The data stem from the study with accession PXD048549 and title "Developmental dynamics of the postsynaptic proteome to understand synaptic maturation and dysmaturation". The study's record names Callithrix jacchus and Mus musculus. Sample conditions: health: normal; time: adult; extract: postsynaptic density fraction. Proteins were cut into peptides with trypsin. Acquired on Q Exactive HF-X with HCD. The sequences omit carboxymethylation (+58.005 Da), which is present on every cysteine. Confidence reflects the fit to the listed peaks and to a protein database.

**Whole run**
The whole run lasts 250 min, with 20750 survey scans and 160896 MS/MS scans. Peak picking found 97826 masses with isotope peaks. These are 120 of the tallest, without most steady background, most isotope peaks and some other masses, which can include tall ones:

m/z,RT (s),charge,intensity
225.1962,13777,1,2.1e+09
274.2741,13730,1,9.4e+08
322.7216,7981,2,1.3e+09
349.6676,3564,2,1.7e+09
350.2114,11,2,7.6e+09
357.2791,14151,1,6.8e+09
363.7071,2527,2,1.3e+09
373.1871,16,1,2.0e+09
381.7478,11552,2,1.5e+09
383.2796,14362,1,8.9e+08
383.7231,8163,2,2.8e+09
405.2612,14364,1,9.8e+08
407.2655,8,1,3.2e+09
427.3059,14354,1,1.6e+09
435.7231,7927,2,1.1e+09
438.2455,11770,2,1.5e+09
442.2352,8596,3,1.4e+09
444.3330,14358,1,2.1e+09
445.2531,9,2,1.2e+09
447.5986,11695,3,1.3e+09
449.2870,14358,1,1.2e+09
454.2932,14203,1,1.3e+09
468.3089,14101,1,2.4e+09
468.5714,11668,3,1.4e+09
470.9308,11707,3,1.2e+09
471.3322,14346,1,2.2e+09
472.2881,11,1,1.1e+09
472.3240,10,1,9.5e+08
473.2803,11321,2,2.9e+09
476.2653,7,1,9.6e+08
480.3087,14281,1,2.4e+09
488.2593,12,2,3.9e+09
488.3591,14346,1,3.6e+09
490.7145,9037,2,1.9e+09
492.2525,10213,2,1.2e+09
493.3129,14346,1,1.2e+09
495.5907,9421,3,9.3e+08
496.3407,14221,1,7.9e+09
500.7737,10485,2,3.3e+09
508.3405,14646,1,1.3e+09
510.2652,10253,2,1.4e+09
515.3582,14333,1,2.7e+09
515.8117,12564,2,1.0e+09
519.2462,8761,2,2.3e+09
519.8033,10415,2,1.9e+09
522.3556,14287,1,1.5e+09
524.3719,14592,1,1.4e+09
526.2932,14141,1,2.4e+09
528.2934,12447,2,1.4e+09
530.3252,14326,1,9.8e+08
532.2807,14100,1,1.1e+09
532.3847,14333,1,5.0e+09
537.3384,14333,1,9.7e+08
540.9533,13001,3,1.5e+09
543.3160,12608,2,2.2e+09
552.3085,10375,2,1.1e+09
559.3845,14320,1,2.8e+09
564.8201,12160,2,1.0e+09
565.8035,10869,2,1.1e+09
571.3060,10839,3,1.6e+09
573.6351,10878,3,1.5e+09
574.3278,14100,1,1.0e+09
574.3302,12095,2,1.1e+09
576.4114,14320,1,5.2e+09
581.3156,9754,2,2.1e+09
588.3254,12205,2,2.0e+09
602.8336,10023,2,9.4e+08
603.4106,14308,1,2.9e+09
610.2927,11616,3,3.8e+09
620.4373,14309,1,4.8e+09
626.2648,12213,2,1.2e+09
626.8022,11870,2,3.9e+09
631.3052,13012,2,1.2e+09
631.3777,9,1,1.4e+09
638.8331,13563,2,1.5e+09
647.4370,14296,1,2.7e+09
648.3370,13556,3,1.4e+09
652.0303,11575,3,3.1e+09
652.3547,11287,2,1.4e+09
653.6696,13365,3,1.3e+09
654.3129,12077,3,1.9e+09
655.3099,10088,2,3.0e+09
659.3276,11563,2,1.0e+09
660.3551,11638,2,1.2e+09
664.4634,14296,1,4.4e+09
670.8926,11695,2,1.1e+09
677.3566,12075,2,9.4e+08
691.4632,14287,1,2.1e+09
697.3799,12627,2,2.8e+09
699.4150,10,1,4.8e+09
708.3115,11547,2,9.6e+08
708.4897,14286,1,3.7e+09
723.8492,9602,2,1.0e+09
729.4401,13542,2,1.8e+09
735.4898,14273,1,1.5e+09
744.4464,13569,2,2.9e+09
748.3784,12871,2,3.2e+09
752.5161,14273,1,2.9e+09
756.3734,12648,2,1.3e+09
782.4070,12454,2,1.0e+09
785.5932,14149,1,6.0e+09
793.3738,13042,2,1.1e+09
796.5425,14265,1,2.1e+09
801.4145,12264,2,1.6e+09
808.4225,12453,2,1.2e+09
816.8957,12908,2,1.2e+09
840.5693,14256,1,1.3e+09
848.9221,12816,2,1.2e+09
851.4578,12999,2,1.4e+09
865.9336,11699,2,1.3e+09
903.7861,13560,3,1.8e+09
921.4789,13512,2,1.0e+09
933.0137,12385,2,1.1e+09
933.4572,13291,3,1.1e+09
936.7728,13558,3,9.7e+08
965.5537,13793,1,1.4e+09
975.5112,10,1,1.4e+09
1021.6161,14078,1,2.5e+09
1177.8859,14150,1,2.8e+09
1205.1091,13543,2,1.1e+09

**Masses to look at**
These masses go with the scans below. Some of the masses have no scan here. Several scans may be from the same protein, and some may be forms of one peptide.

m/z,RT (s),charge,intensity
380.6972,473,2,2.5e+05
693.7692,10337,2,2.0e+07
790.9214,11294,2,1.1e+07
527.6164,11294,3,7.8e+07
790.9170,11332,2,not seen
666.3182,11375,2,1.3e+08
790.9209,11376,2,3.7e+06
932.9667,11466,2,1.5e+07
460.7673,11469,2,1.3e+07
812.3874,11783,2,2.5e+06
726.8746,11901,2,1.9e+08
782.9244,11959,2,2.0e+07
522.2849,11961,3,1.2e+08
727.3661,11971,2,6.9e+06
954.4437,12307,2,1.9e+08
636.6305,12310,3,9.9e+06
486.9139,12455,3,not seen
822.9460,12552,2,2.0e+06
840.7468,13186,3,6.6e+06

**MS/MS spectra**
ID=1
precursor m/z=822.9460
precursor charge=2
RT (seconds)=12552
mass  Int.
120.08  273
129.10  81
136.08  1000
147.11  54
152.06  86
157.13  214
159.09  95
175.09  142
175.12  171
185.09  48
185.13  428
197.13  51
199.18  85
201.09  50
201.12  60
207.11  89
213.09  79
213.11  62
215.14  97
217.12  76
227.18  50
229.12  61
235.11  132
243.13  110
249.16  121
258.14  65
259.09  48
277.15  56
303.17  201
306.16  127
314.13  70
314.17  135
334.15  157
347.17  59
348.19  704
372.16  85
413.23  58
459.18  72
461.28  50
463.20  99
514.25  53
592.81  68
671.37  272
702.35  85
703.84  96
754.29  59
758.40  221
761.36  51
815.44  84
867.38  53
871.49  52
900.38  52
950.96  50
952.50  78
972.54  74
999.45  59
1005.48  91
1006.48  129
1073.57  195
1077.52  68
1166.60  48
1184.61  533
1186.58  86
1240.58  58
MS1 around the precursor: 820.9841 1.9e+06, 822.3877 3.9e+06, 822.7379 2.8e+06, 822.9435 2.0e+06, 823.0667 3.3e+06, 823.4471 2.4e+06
Proposed peptide: ALYLPDTLSPADQLK - very strong, 99%
Fragment matches: y1-H2O = 129.10, immonium Y = 136.08, y1 = 147.11, a2 = 157.13, int(SP) = 185.09, b2 = 185.13, int(TL-H2O) = 197.13, int(LS) = 201.12, int(PD) = 213.09, int(TL) = 215.14, int(LY-CO) = 249.16, int(LY) = 277.15, int(PDT) = 314.13, b3 = 348.19, b4 = 461.28, int(PDTLS) = 514.25, y11(2+) = 592.81, y6 = 671.37, y7 = 758.40, y8 = 871.49, y9 = 972.54, y11-H2O = 1166.60, y11 = 1184.61

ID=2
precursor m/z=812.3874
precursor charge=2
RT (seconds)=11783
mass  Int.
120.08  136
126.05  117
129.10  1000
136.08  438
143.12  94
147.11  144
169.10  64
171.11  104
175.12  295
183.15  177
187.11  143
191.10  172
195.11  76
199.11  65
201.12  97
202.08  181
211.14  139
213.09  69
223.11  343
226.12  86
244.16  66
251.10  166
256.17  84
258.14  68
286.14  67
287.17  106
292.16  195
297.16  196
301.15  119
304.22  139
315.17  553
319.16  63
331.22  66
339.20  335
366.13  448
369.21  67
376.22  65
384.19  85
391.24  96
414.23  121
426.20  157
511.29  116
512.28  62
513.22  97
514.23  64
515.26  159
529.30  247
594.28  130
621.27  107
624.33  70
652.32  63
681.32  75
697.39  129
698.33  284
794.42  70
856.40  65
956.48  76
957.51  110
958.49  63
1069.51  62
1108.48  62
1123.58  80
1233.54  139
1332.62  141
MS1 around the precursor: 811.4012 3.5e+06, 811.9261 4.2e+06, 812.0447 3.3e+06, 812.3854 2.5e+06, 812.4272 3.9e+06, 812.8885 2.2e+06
Proposed peptide: YKVCN[Deamidated]YGLTFTQK - moderate, 75%
Fragment matches: immonium F = 120.08, y1-H2O = 129.10, immonium Y = 136.08, y1 = 147.11, y2-NH3 = 258.14, b2 = 292.16, y6(2+) = 369.21, y3 = 376.22, b3 = 391.24, y5 = 624.33, y8 = 957.51, y10 = 1233.54, y11 = 1332.62

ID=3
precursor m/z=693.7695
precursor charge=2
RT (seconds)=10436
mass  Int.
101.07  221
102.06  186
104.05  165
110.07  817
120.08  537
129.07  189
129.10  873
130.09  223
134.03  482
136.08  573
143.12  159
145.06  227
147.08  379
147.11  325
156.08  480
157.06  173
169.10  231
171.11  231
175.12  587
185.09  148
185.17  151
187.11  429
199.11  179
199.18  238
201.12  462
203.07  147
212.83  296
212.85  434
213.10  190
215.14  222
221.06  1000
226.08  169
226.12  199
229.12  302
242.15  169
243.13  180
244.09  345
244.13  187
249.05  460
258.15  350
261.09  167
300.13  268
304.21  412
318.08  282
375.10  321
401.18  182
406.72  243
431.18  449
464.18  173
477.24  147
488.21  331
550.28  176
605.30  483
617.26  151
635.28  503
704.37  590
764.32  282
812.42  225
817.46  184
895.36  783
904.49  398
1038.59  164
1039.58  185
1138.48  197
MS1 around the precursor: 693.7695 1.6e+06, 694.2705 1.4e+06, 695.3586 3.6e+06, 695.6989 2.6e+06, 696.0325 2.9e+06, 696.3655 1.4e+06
Proposed peptide: SCSGVMEFSTSGH - very strong, 99%
Fragment matches: immonium E = 102.06, immonium M = 104.05, immonium H = 110.07, immonium F = 120.08, y1 = 156.08, y2 = 213.10, a2 = 221.06, int(SGV-H2O) = 226.12, int(SGV) = 244.13, b2 = 249.05, y3 = 300.13, b3-H2O = 318.08, b4-H2O = 375.10, y4 = 401.18, y5 = 488.21, y6 = 635.28, y7 = 764.32, y8 = 895.36, y11 = 1138.48

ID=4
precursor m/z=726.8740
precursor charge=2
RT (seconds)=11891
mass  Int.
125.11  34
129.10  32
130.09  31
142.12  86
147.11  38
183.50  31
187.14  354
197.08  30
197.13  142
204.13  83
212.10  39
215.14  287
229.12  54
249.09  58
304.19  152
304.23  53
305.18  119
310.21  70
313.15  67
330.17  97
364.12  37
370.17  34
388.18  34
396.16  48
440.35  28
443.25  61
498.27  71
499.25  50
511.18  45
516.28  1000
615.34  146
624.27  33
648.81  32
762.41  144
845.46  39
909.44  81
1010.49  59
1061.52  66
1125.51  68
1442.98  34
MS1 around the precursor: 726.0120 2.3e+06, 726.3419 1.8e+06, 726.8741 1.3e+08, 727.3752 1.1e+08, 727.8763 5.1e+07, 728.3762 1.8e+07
Proposed peptide: LTLDTM[Oxidation]FVPNTGK - very strong, 99%
Fragment matches: y1-H2O = 129.10, y1-NH3 = 130.09, y1 = 147.11, a2 = 187.14, b2-H2O = 197.13, y2 = 204.13, int(PN) = 212.10, b2 = 215.14, int(LD) = 229.12, int(TM[Oxidation]) = 249.09, y3 = 305.18, b3-H2O = 310.21, int(PNT) = 313.15, int(TLD) = 330.17, int(DTM[Oxidation]) = 364.12, int(PNTG) = 370.17, int(TM[Oxidation]F) = 396.16, b4 = 443.25, y5-H2O = 498.27, y5-NH3 = 499.25, int(DTM[Oxidation]F) = 511.18, y5 = 516.28, y6 = 615.34, y7 = 762.41, y8 = 909.44, y9 = 1010.49, y10-CH4SO = 1061.52, y10 = 1125.51

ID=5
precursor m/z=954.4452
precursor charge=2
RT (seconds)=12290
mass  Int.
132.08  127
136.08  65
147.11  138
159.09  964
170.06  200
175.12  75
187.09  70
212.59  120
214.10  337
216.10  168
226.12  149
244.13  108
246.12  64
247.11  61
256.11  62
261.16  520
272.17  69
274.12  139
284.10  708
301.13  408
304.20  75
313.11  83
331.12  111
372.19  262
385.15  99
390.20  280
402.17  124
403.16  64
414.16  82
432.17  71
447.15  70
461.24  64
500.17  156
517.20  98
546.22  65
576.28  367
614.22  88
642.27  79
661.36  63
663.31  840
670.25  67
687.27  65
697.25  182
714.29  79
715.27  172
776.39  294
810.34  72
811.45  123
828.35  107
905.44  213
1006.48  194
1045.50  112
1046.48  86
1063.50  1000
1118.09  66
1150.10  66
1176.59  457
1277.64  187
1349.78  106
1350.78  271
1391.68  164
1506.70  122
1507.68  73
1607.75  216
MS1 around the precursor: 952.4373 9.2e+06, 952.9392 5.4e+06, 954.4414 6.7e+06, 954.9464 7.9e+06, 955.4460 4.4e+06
Proposed peptide: WNTDNTLGTEISWENK - very strong, 99%
Fragment matches: y1 = 147.11, immonium W = 159.09, int(NT) = 216.10, y2-NH3 = 244.13, int(SW-CO) = 246.12, int(SW-H2O) = 256.11, y2 = 261.16, int(SW) = 274.12, b2-NH3 = 284.10, b2 = 301.13, int(NTD-H2O) = 313.11, int(NTD) = 331.12, y3-H2O = 372.19, b3-NH3 = 385.15, y3 = 390.20, b3 = 402.17, int(SWE) = 403.16, int(TDNT) = 432.17, b4-NH3 = 500.17, y4 = 576.28, b5-NH3 = 614.22, y5 = 663.31, b6-H2O = 714.29, b6-NH3 = 715.27, y6 = 776.39, b7-NH3 = 828.35, y7 = 905.44, y8 = 1006.48, y9-H2O = 1045.50, y9-NH3 = 1046.48, y9 = 1063.50, y10 = 1176.59, y11 = 1277.64, y12 = 1391.68, y13 = 1506.70, y14 = 1607.75

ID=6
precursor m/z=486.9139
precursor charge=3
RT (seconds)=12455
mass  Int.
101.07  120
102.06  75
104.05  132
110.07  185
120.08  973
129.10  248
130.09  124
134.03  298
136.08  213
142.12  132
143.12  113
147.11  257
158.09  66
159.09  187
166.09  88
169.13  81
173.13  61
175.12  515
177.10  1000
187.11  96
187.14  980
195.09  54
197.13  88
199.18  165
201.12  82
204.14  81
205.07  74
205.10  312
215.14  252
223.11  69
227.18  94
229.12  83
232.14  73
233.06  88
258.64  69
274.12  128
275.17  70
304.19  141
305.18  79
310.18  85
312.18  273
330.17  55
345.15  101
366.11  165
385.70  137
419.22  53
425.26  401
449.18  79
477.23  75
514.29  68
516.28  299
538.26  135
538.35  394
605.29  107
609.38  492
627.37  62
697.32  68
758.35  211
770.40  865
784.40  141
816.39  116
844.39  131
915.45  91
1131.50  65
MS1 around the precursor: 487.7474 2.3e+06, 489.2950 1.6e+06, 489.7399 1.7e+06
Relative to scan 4, the neutral mass is about 5.99 Da heavier. The peaks in common include that scan's b2, y1, y2, y3 and y5. Moved by the same mass: that scan's y10 to 1131.50.
Proposed peptide: LTLDTMFVPNTGK with a sodium ion in place of a proton (+21.982 Da); the site is not settled - strong, 90%
Fragment matches: immonium M = 104.05, immonium F = 120.08, y1-H2O = 129.10, y1-NH3 = 130.09, y1 = 147.11, y2-NH3 = 187.11, a2 = 187.14, b2-H2O = 197.13, y2 = 204.14, b2 = 215.14, y5(2+) = 258.64, y3 = 305.18, y4 = 419.22, y5 = 516.28, b6 = 697.32, a7 = 816.39, b7 = 844.39, y10 = 1131.50

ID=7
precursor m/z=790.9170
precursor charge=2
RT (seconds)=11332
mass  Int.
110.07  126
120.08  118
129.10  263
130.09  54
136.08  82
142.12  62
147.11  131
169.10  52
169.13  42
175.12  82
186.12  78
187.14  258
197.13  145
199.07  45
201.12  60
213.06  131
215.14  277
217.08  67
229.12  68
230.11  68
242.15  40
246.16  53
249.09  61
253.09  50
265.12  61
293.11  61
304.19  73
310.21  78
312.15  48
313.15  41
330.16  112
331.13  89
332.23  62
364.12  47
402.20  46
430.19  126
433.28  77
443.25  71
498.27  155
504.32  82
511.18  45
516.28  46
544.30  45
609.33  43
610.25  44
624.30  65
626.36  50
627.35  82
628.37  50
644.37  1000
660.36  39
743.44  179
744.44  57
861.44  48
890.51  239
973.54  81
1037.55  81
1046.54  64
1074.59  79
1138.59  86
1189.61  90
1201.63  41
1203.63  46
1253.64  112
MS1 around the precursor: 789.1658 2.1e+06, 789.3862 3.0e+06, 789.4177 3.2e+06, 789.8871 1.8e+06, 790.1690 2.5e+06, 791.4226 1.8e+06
Compared with scan 4, this peptide measures about 128.09 Da heavier. Recurring here: that scan's b2, b4 and y1. Moved by the same mass: scan 4's y2 to 332.23 (y3 here), y3 to 433.28 (y4 here), y5 to 644.37 (y6 here), y6 to 743.44 (y7 here), y7 to 890.51 (y8 here).
Proposed peptide: LTLDTM[Oxidation]FVPNTGKK - strong, 90%
Fragment matches: immonium F = 120.08, y1-H2O = 129.10, y1-NH3 = 130.09, y1 = 147.11, int(GK) = 186.12, a2 = 187.14, b2-H2O = 197.13, int(DT-H2O) = 199.07, int(LD-CO) = 201.12, b2 = 215.14, int(DT) = 217.08, int(LD) = 229.12, int(TM[Oxidation]) = 249.09, b3-H2O = 310.21, int(TLD-H2O) = 312.15, int(PNT) = 313.15, int(TLD) = 330.16, y3 = 332.23, int(DTM[Oxidation]) = 364.12, y4 = 433.28, b4 = 443.25, int(PNTGK) = 498.27, int(DTM[Oxidation]F) = 511.18, b5 = 544.30, y6-H2O = 626.36, y6-NH3 = 627.35, y6 = 644.37, y7 = 743.44, y8 = 890.51, y9-CH4SO = 973.54, y9 = 1037.55, y10-CH4SO = 1074.59, y10 = 1138.59, y11-CH4SO = 1189.61

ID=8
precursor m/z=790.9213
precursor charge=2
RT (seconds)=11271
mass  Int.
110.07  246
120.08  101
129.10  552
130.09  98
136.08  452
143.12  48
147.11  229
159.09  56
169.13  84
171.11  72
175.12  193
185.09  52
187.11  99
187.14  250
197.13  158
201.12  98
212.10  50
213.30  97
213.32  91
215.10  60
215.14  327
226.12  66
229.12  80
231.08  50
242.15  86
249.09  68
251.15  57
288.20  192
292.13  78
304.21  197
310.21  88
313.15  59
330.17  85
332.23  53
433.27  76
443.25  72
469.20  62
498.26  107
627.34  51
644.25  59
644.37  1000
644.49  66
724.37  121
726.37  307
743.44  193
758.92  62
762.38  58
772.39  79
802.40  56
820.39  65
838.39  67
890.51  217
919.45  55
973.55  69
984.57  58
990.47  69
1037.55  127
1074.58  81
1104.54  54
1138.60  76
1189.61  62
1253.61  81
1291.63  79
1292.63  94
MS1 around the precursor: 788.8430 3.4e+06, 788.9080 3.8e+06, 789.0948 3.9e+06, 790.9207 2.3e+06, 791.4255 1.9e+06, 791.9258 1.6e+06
The same precursor as scan 7. Shared peaks include scan 7's y1, y3, y4, y6, y7, y8, y9 and y10.
Proposed peptide: LTLDTM[Oxidation]FVPNTGKK - very strong, 99%
Fragment matches: immonium F = 120.08, y1-H2O = 129.10, y1-NH3 = 130.09, y1 = 147.11, a2 = 187.14, b2-H2O = 197.13, int(LD-CO) = 201.12, int(PN) = 212.10, b2 = 215.14, int(LD) = 229.12, int(TM[Oxidation]-H2O) = 231.08, int(TM[Oxidation]) = 249.09, b3-H2O = 310.21, int(PNT) = 313.15, int(TLD) = 330.17, y3 = 332.23, y4 = 433.27, b4 = 443.25, int(PNTGK) = 498.26, y6-NH3 = 627.34, y6 = 644.37, y7 = 743.44, precursor-CH4SO(2+) = 758.92, b7-H2O = 820.39, b7 = 838.39, y8 = 890.51, b8-H2O = 919.45, y9-CH4SO = 973.55, y9 = 1037.55, y10 = 1138.60, y11 = 1253.61

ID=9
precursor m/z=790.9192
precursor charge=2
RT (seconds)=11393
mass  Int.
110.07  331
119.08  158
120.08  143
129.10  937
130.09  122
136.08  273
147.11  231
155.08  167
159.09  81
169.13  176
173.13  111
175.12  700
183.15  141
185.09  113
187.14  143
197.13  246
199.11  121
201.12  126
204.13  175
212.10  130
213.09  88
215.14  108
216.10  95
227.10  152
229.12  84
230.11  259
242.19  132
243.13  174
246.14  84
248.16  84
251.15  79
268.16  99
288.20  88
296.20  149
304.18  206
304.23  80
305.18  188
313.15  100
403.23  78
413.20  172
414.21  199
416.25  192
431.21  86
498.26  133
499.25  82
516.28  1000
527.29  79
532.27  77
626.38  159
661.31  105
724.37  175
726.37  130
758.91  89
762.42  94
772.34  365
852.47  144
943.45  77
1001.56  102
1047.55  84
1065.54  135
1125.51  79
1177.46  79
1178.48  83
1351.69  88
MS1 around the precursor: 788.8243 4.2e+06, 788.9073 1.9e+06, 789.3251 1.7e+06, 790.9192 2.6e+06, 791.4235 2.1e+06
Against scan 4, this peptide measures about 128.09 Da heavier. Shared peaks include scan 4's y1, y2, y3, y5, y7 and y10.
Proposed peptide: KLTLDTM[Oxidation]FVPNTGK - very strong, 99%
Fragment matches: immonium F = 120.08, y1-H2O = 129.10, y1-NH3 = 130.09, y1 = 147.11, y2 = 204.13, b2 = 242.19, y3 = 305.18, int(PNT) = 313.15, y5-H2O = 498.26, y5-NH3 = 499.25, y5 = 516.28, y7 = 762.42, b9-H2O = 1047.55, y10 = 1125.51

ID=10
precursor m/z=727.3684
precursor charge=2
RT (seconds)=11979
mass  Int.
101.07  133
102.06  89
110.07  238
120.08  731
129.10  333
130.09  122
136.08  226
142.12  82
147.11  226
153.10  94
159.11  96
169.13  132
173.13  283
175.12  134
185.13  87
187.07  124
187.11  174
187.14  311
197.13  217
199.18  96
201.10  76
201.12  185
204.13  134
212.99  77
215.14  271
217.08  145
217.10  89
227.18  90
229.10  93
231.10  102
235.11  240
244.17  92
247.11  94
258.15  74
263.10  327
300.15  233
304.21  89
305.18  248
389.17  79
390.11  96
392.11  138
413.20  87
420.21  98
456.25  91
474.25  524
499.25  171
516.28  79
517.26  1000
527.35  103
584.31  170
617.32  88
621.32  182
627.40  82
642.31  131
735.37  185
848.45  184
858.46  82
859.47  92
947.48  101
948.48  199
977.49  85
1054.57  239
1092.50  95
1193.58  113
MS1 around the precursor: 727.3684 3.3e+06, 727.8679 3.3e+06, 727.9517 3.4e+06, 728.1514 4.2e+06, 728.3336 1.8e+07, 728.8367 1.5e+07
Relative to scan 4, this peptide measures about 0.99 Da heavier. Shared peaks include scan 4's b2, y1, y2 and y3. Shifted by that mass: that scan's y5 to 517.26.
Proposed peptide: LTLDTM[Oxidation]FVPN[Deamidated]TGK - very strong, 99%
Fragment matches: immonium F = 120.08, y1-H2O = 129.10, y1-NH3 = 130.09, y1 = 147.11, y2-NH3 = 187.11, a2 = 187.14, b2-H2O = 197.13, y2 = 204.13, b2 = 215.14, y6-NH3(2+) = 300.15, y3 = 305.18, int(VPN[Deamidated]T) = 413.20, y4 = 420.21, y5-H2O = 499.25, y5 = 517.26, y9-CH4SO = 947.48

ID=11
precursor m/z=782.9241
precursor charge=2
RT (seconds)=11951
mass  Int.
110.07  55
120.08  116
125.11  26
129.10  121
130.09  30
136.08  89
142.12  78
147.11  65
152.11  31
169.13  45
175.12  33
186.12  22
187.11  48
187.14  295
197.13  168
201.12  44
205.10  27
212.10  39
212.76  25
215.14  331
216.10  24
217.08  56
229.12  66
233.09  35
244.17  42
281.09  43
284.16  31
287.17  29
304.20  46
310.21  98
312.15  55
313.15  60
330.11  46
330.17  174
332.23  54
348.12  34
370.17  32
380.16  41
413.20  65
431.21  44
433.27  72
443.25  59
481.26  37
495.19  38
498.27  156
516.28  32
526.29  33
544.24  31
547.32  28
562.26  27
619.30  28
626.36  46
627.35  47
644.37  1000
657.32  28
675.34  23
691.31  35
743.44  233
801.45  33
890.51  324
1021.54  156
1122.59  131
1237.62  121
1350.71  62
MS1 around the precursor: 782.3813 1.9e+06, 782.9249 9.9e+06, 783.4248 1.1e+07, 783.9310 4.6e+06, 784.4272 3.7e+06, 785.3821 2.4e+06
Relative to scan 7, this peptide measures about 15.99 Da lighter. The peaks in common include that scan's b2, b4, y1, y3, y4, y6, y7 and y8. Moved by the same mass: that scan's y9 to 1021.54, y10 to 1122.59.
Proposed peptide: LTLDTMFVPNTGKK - very strong, 99%
Fragment matches: immonium F = 120.08, y1-H2O = 129.10, y1-NH3 = 130.09, y1 = 147.11, int(GK) = 186.12, a2 = 187.14, b2-H2O = 197.13, int(LD-CO) = 201.12, int(TM-CO) = 205.10, int(PN) = 212.10, b2 = 215.14, int(NT) = 216.10, int(DT) = 217.08, int(LD) = 229.12, int(TM) = 233.09, int(TGK) = 287.17, b3-H2O = 310.21, int(TLD-H2O) = 312.15, int(PNT) = 313.15, int(DTM-H2O) = 330.11, int(TLD) = 330.17, y3 = 332.23, int(DTM) = 348.12, int(PNTG) = 370.17, int(TMF) = 380.16, int(TLDT) = 431.21, y4 = 433.27, b4 = 443.25, int(DTMF) = 495.19, int(PNTGK) = 498.27, b5-H2O = 526.29, y5 = 547.32, y6-H2O = 626.36, y6-NH3 = 627.35, y6 = 644.37, b6-H2O = 657.32, b6 = 675.34, y7 = 743.44, y8 = 890.51, y9 = 1021.54, y10 = 1122.59, y11 = 1237.62, y12 = 1350.71

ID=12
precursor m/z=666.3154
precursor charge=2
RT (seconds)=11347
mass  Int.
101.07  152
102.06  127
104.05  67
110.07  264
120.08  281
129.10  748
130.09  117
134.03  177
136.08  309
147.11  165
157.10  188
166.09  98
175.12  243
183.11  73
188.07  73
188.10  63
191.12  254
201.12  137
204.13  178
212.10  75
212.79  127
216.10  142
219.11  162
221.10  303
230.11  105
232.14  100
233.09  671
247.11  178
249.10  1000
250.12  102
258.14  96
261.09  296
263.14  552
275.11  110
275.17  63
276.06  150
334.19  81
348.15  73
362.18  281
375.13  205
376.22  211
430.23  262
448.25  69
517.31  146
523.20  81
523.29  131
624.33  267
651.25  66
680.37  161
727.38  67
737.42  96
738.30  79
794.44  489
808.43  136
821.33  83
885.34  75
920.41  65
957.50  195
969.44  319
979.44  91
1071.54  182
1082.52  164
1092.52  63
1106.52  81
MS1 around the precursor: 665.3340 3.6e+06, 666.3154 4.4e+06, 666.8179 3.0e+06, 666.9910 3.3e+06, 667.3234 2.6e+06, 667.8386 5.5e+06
Proposed peptide: VCNYGLTFTQK - strong, 90%
Fragment matches: immonium Q = 101.07, immonium F = 120.08, y1-H2O = 129.10, y1-NH3 = 130.09, immonium Y = 136.08, y1 = 147.11, a2 = 233.09, y2-NH3 = 258.14, b2 = 261.09, y2 = 275.17, b3 = 375.13, y3 = 376.22, y4 = 523.29, y5 = 624.33, y6 = 737.42, y7 = 794.44, y8 = 957.50, y9 = 1071.54

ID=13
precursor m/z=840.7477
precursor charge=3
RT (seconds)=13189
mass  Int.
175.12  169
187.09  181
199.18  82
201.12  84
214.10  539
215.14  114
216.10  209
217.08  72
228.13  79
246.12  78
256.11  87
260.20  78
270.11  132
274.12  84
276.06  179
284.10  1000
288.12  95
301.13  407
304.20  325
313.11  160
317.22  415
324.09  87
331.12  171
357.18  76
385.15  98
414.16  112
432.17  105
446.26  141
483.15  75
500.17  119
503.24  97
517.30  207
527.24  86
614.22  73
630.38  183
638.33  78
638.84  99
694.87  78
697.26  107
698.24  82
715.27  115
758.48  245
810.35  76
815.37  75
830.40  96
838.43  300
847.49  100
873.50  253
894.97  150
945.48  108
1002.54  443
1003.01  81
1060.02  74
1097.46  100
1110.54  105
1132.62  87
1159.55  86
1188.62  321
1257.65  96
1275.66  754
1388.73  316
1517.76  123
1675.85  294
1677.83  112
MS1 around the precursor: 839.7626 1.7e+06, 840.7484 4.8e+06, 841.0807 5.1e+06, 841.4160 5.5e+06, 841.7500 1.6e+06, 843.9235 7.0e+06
Against scan 5, the neutral mass is about 612.35 Da heavier. Recurring here: that scan's b2. Moved by the same mass: that scan's y2 to 873.50 (y8 here), y3 to 1002.54 (y9 here), y4 to 1188.62 (y10 here), y5 to 1275.66 (y11 here), y6 to 1388.73 (y12 here).
Proposed peptide: WNTDNTLGTEISWEN[Deamidated]KLAEGLK - very strong, 99%
Fragment matches: int(IS) = 201.12, int(TL) = 215.14, int(NT) = 216.10, int(TD) = 217.08, int(SW-CO) = 246.12, int(SW-H2O) = 256.11, y2 = 260.20, int(GTE-H2O) = 270.11, int(SW) = 274.12, b2-NH3 = 284.10, int(GTE) = 288.12, b2 = 301.13, int(NTD-H2O) = 313.11, y3 = 317.22, int(NTD) = 331.12, b3-NH3 = 385.15, int(TDNT) = 432.17, y4 = 446.26, b4-NH3 = 500.17, y5 = 517.30, b5-NH3 = 614.22, y6 = 630.38, y11(2+) = 638.33, y11(2+) 13C = 638.84, y12(2+) = 694.87, b6-NH3 = 715.27, y7 = 758.48, y15(2+) = 838.43, y8 = 873.50, y16(2+) = 894.97, y17(2+) = 945.48, y9 = 1002.54, y19(2+) = 1060.02, y20(2+) = 1110.54, y10 = 1188.62, y11-H2O = 1257.65, y11 = 1275.66, y12 = 1388.73, y13 = 1517.76, y15 = 1675.85

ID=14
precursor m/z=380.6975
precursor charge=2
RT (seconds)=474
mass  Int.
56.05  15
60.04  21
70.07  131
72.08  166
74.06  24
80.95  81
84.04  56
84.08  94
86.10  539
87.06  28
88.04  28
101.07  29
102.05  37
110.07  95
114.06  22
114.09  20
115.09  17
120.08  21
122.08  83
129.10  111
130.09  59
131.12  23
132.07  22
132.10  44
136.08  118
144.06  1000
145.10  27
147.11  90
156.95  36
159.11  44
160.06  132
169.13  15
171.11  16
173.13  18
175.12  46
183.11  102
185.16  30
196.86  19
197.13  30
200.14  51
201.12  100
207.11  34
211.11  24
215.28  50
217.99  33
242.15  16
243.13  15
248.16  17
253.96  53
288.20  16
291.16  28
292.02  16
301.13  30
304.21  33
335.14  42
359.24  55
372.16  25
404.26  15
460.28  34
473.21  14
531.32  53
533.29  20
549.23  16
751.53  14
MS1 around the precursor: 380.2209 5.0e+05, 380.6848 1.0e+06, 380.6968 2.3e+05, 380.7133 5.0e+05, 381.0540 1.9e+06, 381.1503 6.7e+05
Proposed peptide: none found

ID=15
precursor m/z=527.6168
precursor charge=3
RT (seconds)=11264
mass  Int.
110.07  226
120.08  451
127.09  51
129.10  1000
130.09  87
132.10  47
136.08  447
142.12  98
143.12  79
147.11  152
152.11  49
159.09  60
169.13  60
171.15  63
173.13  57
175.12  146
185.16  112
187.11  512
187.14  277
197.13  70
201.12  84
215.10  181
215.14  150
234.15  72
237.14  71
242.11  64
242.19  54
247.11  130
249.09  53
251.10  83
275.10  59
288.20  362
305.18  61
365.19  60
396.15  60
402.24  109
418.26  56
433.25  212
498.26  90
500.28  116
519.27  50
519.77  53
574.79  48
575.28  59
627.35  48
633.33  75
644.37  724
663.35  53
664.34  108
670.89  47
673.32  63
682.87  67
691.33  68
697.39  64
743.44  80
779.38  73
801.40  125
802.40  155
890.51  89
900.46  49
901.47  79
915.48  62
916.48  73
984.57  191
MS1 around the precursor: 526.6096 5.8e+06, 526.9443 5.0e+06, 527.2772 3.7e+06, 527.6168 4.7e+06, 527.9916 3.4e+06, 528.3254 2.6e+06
Same neutral mass as scan 8, at another charge and at about the same time. Shared peaks include that scan's b2, y1, y6, y7 and y8.
Proposed peptide: LTLDTM[Oxidation]FVPNTGKK - strong, 90%
Fragment matches: immonium F = 120.08, y1-H2O = 129.10, y1-NH3 = 130.09, y1 = 147.11, a2 = 187.14, b2-H2O = 197.13, b2 = 215.14, int(PNTGK) = 498.26, y9(2+) = 519.27, y6-NH3 = 627.35, y6 = 644.37, b6-H2O = 673.32, b6 = 691.33, y7 = 743.44, y8 = 890.51

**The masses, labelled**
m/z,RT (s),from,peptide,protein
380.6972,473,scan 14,unknown,-
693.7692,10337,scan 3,SCSGVMEFSTSGH,VDAC3
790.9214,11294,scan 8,LTLDTM[Oxidation]FVPNTGKK,VDAC3
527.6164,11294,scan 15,LTLDTM[Oxidation]FVPNTGKK,VDAC3
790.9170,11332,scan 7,LTLDTM[Oxidation]FVPNTGKK,VDAC3
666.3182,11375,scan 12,VCNYGLTFTQK,VDAC3
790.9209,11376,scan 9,KLTLDTM[Oxidation]FVPNTGK,VDAC3
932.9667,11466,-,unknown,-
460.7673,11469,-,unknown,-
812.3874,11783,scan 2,YKVCN[Deamidated]YGLTFTQK (uncertain),"VDAC3, if the peptide is right"
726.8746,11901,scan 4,LTLDTM[Oxidation]FVPNTGK,VDAC3
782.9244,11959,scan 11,LTLDTMFVPNTGKK,VDAC3
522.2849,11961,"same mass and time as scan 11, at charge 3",LTLDTMFVPNTGKK,VDAC3
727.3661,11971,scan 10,LTLDTM[Oxidation]FVPN[Deamidated]TGK,VDAC3
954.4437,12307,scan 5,WNTDNTLGTEISWENK,VDAC3
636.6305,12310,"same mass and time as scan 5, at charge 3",WNTDNTLGTEISWENK,VDAC3
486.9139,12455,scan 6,"LTLDTMFVPNTGK and a sodium ion in place of a proton (+21.982 Da), position not fixed by the fragments",VDAC3
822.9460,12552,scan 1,ALYLPDTLSPADQLK,LETM1
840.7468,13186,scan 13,WNTDNTLGTEISWEN[Deamidated]KLAEGLK,VDAC3

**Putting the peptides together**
- Scans 3, 4, 5, 6, 7, 8, 9, 10, 11, 12, 13 and 15: 7 peptides of Non-selective voltage-gated ion channel VDAC3 (VDAC3, A0A8J8XBM0). These scans cover residues 35-47 and 65-111 of its 284 residues. Scan 2 may belong here too.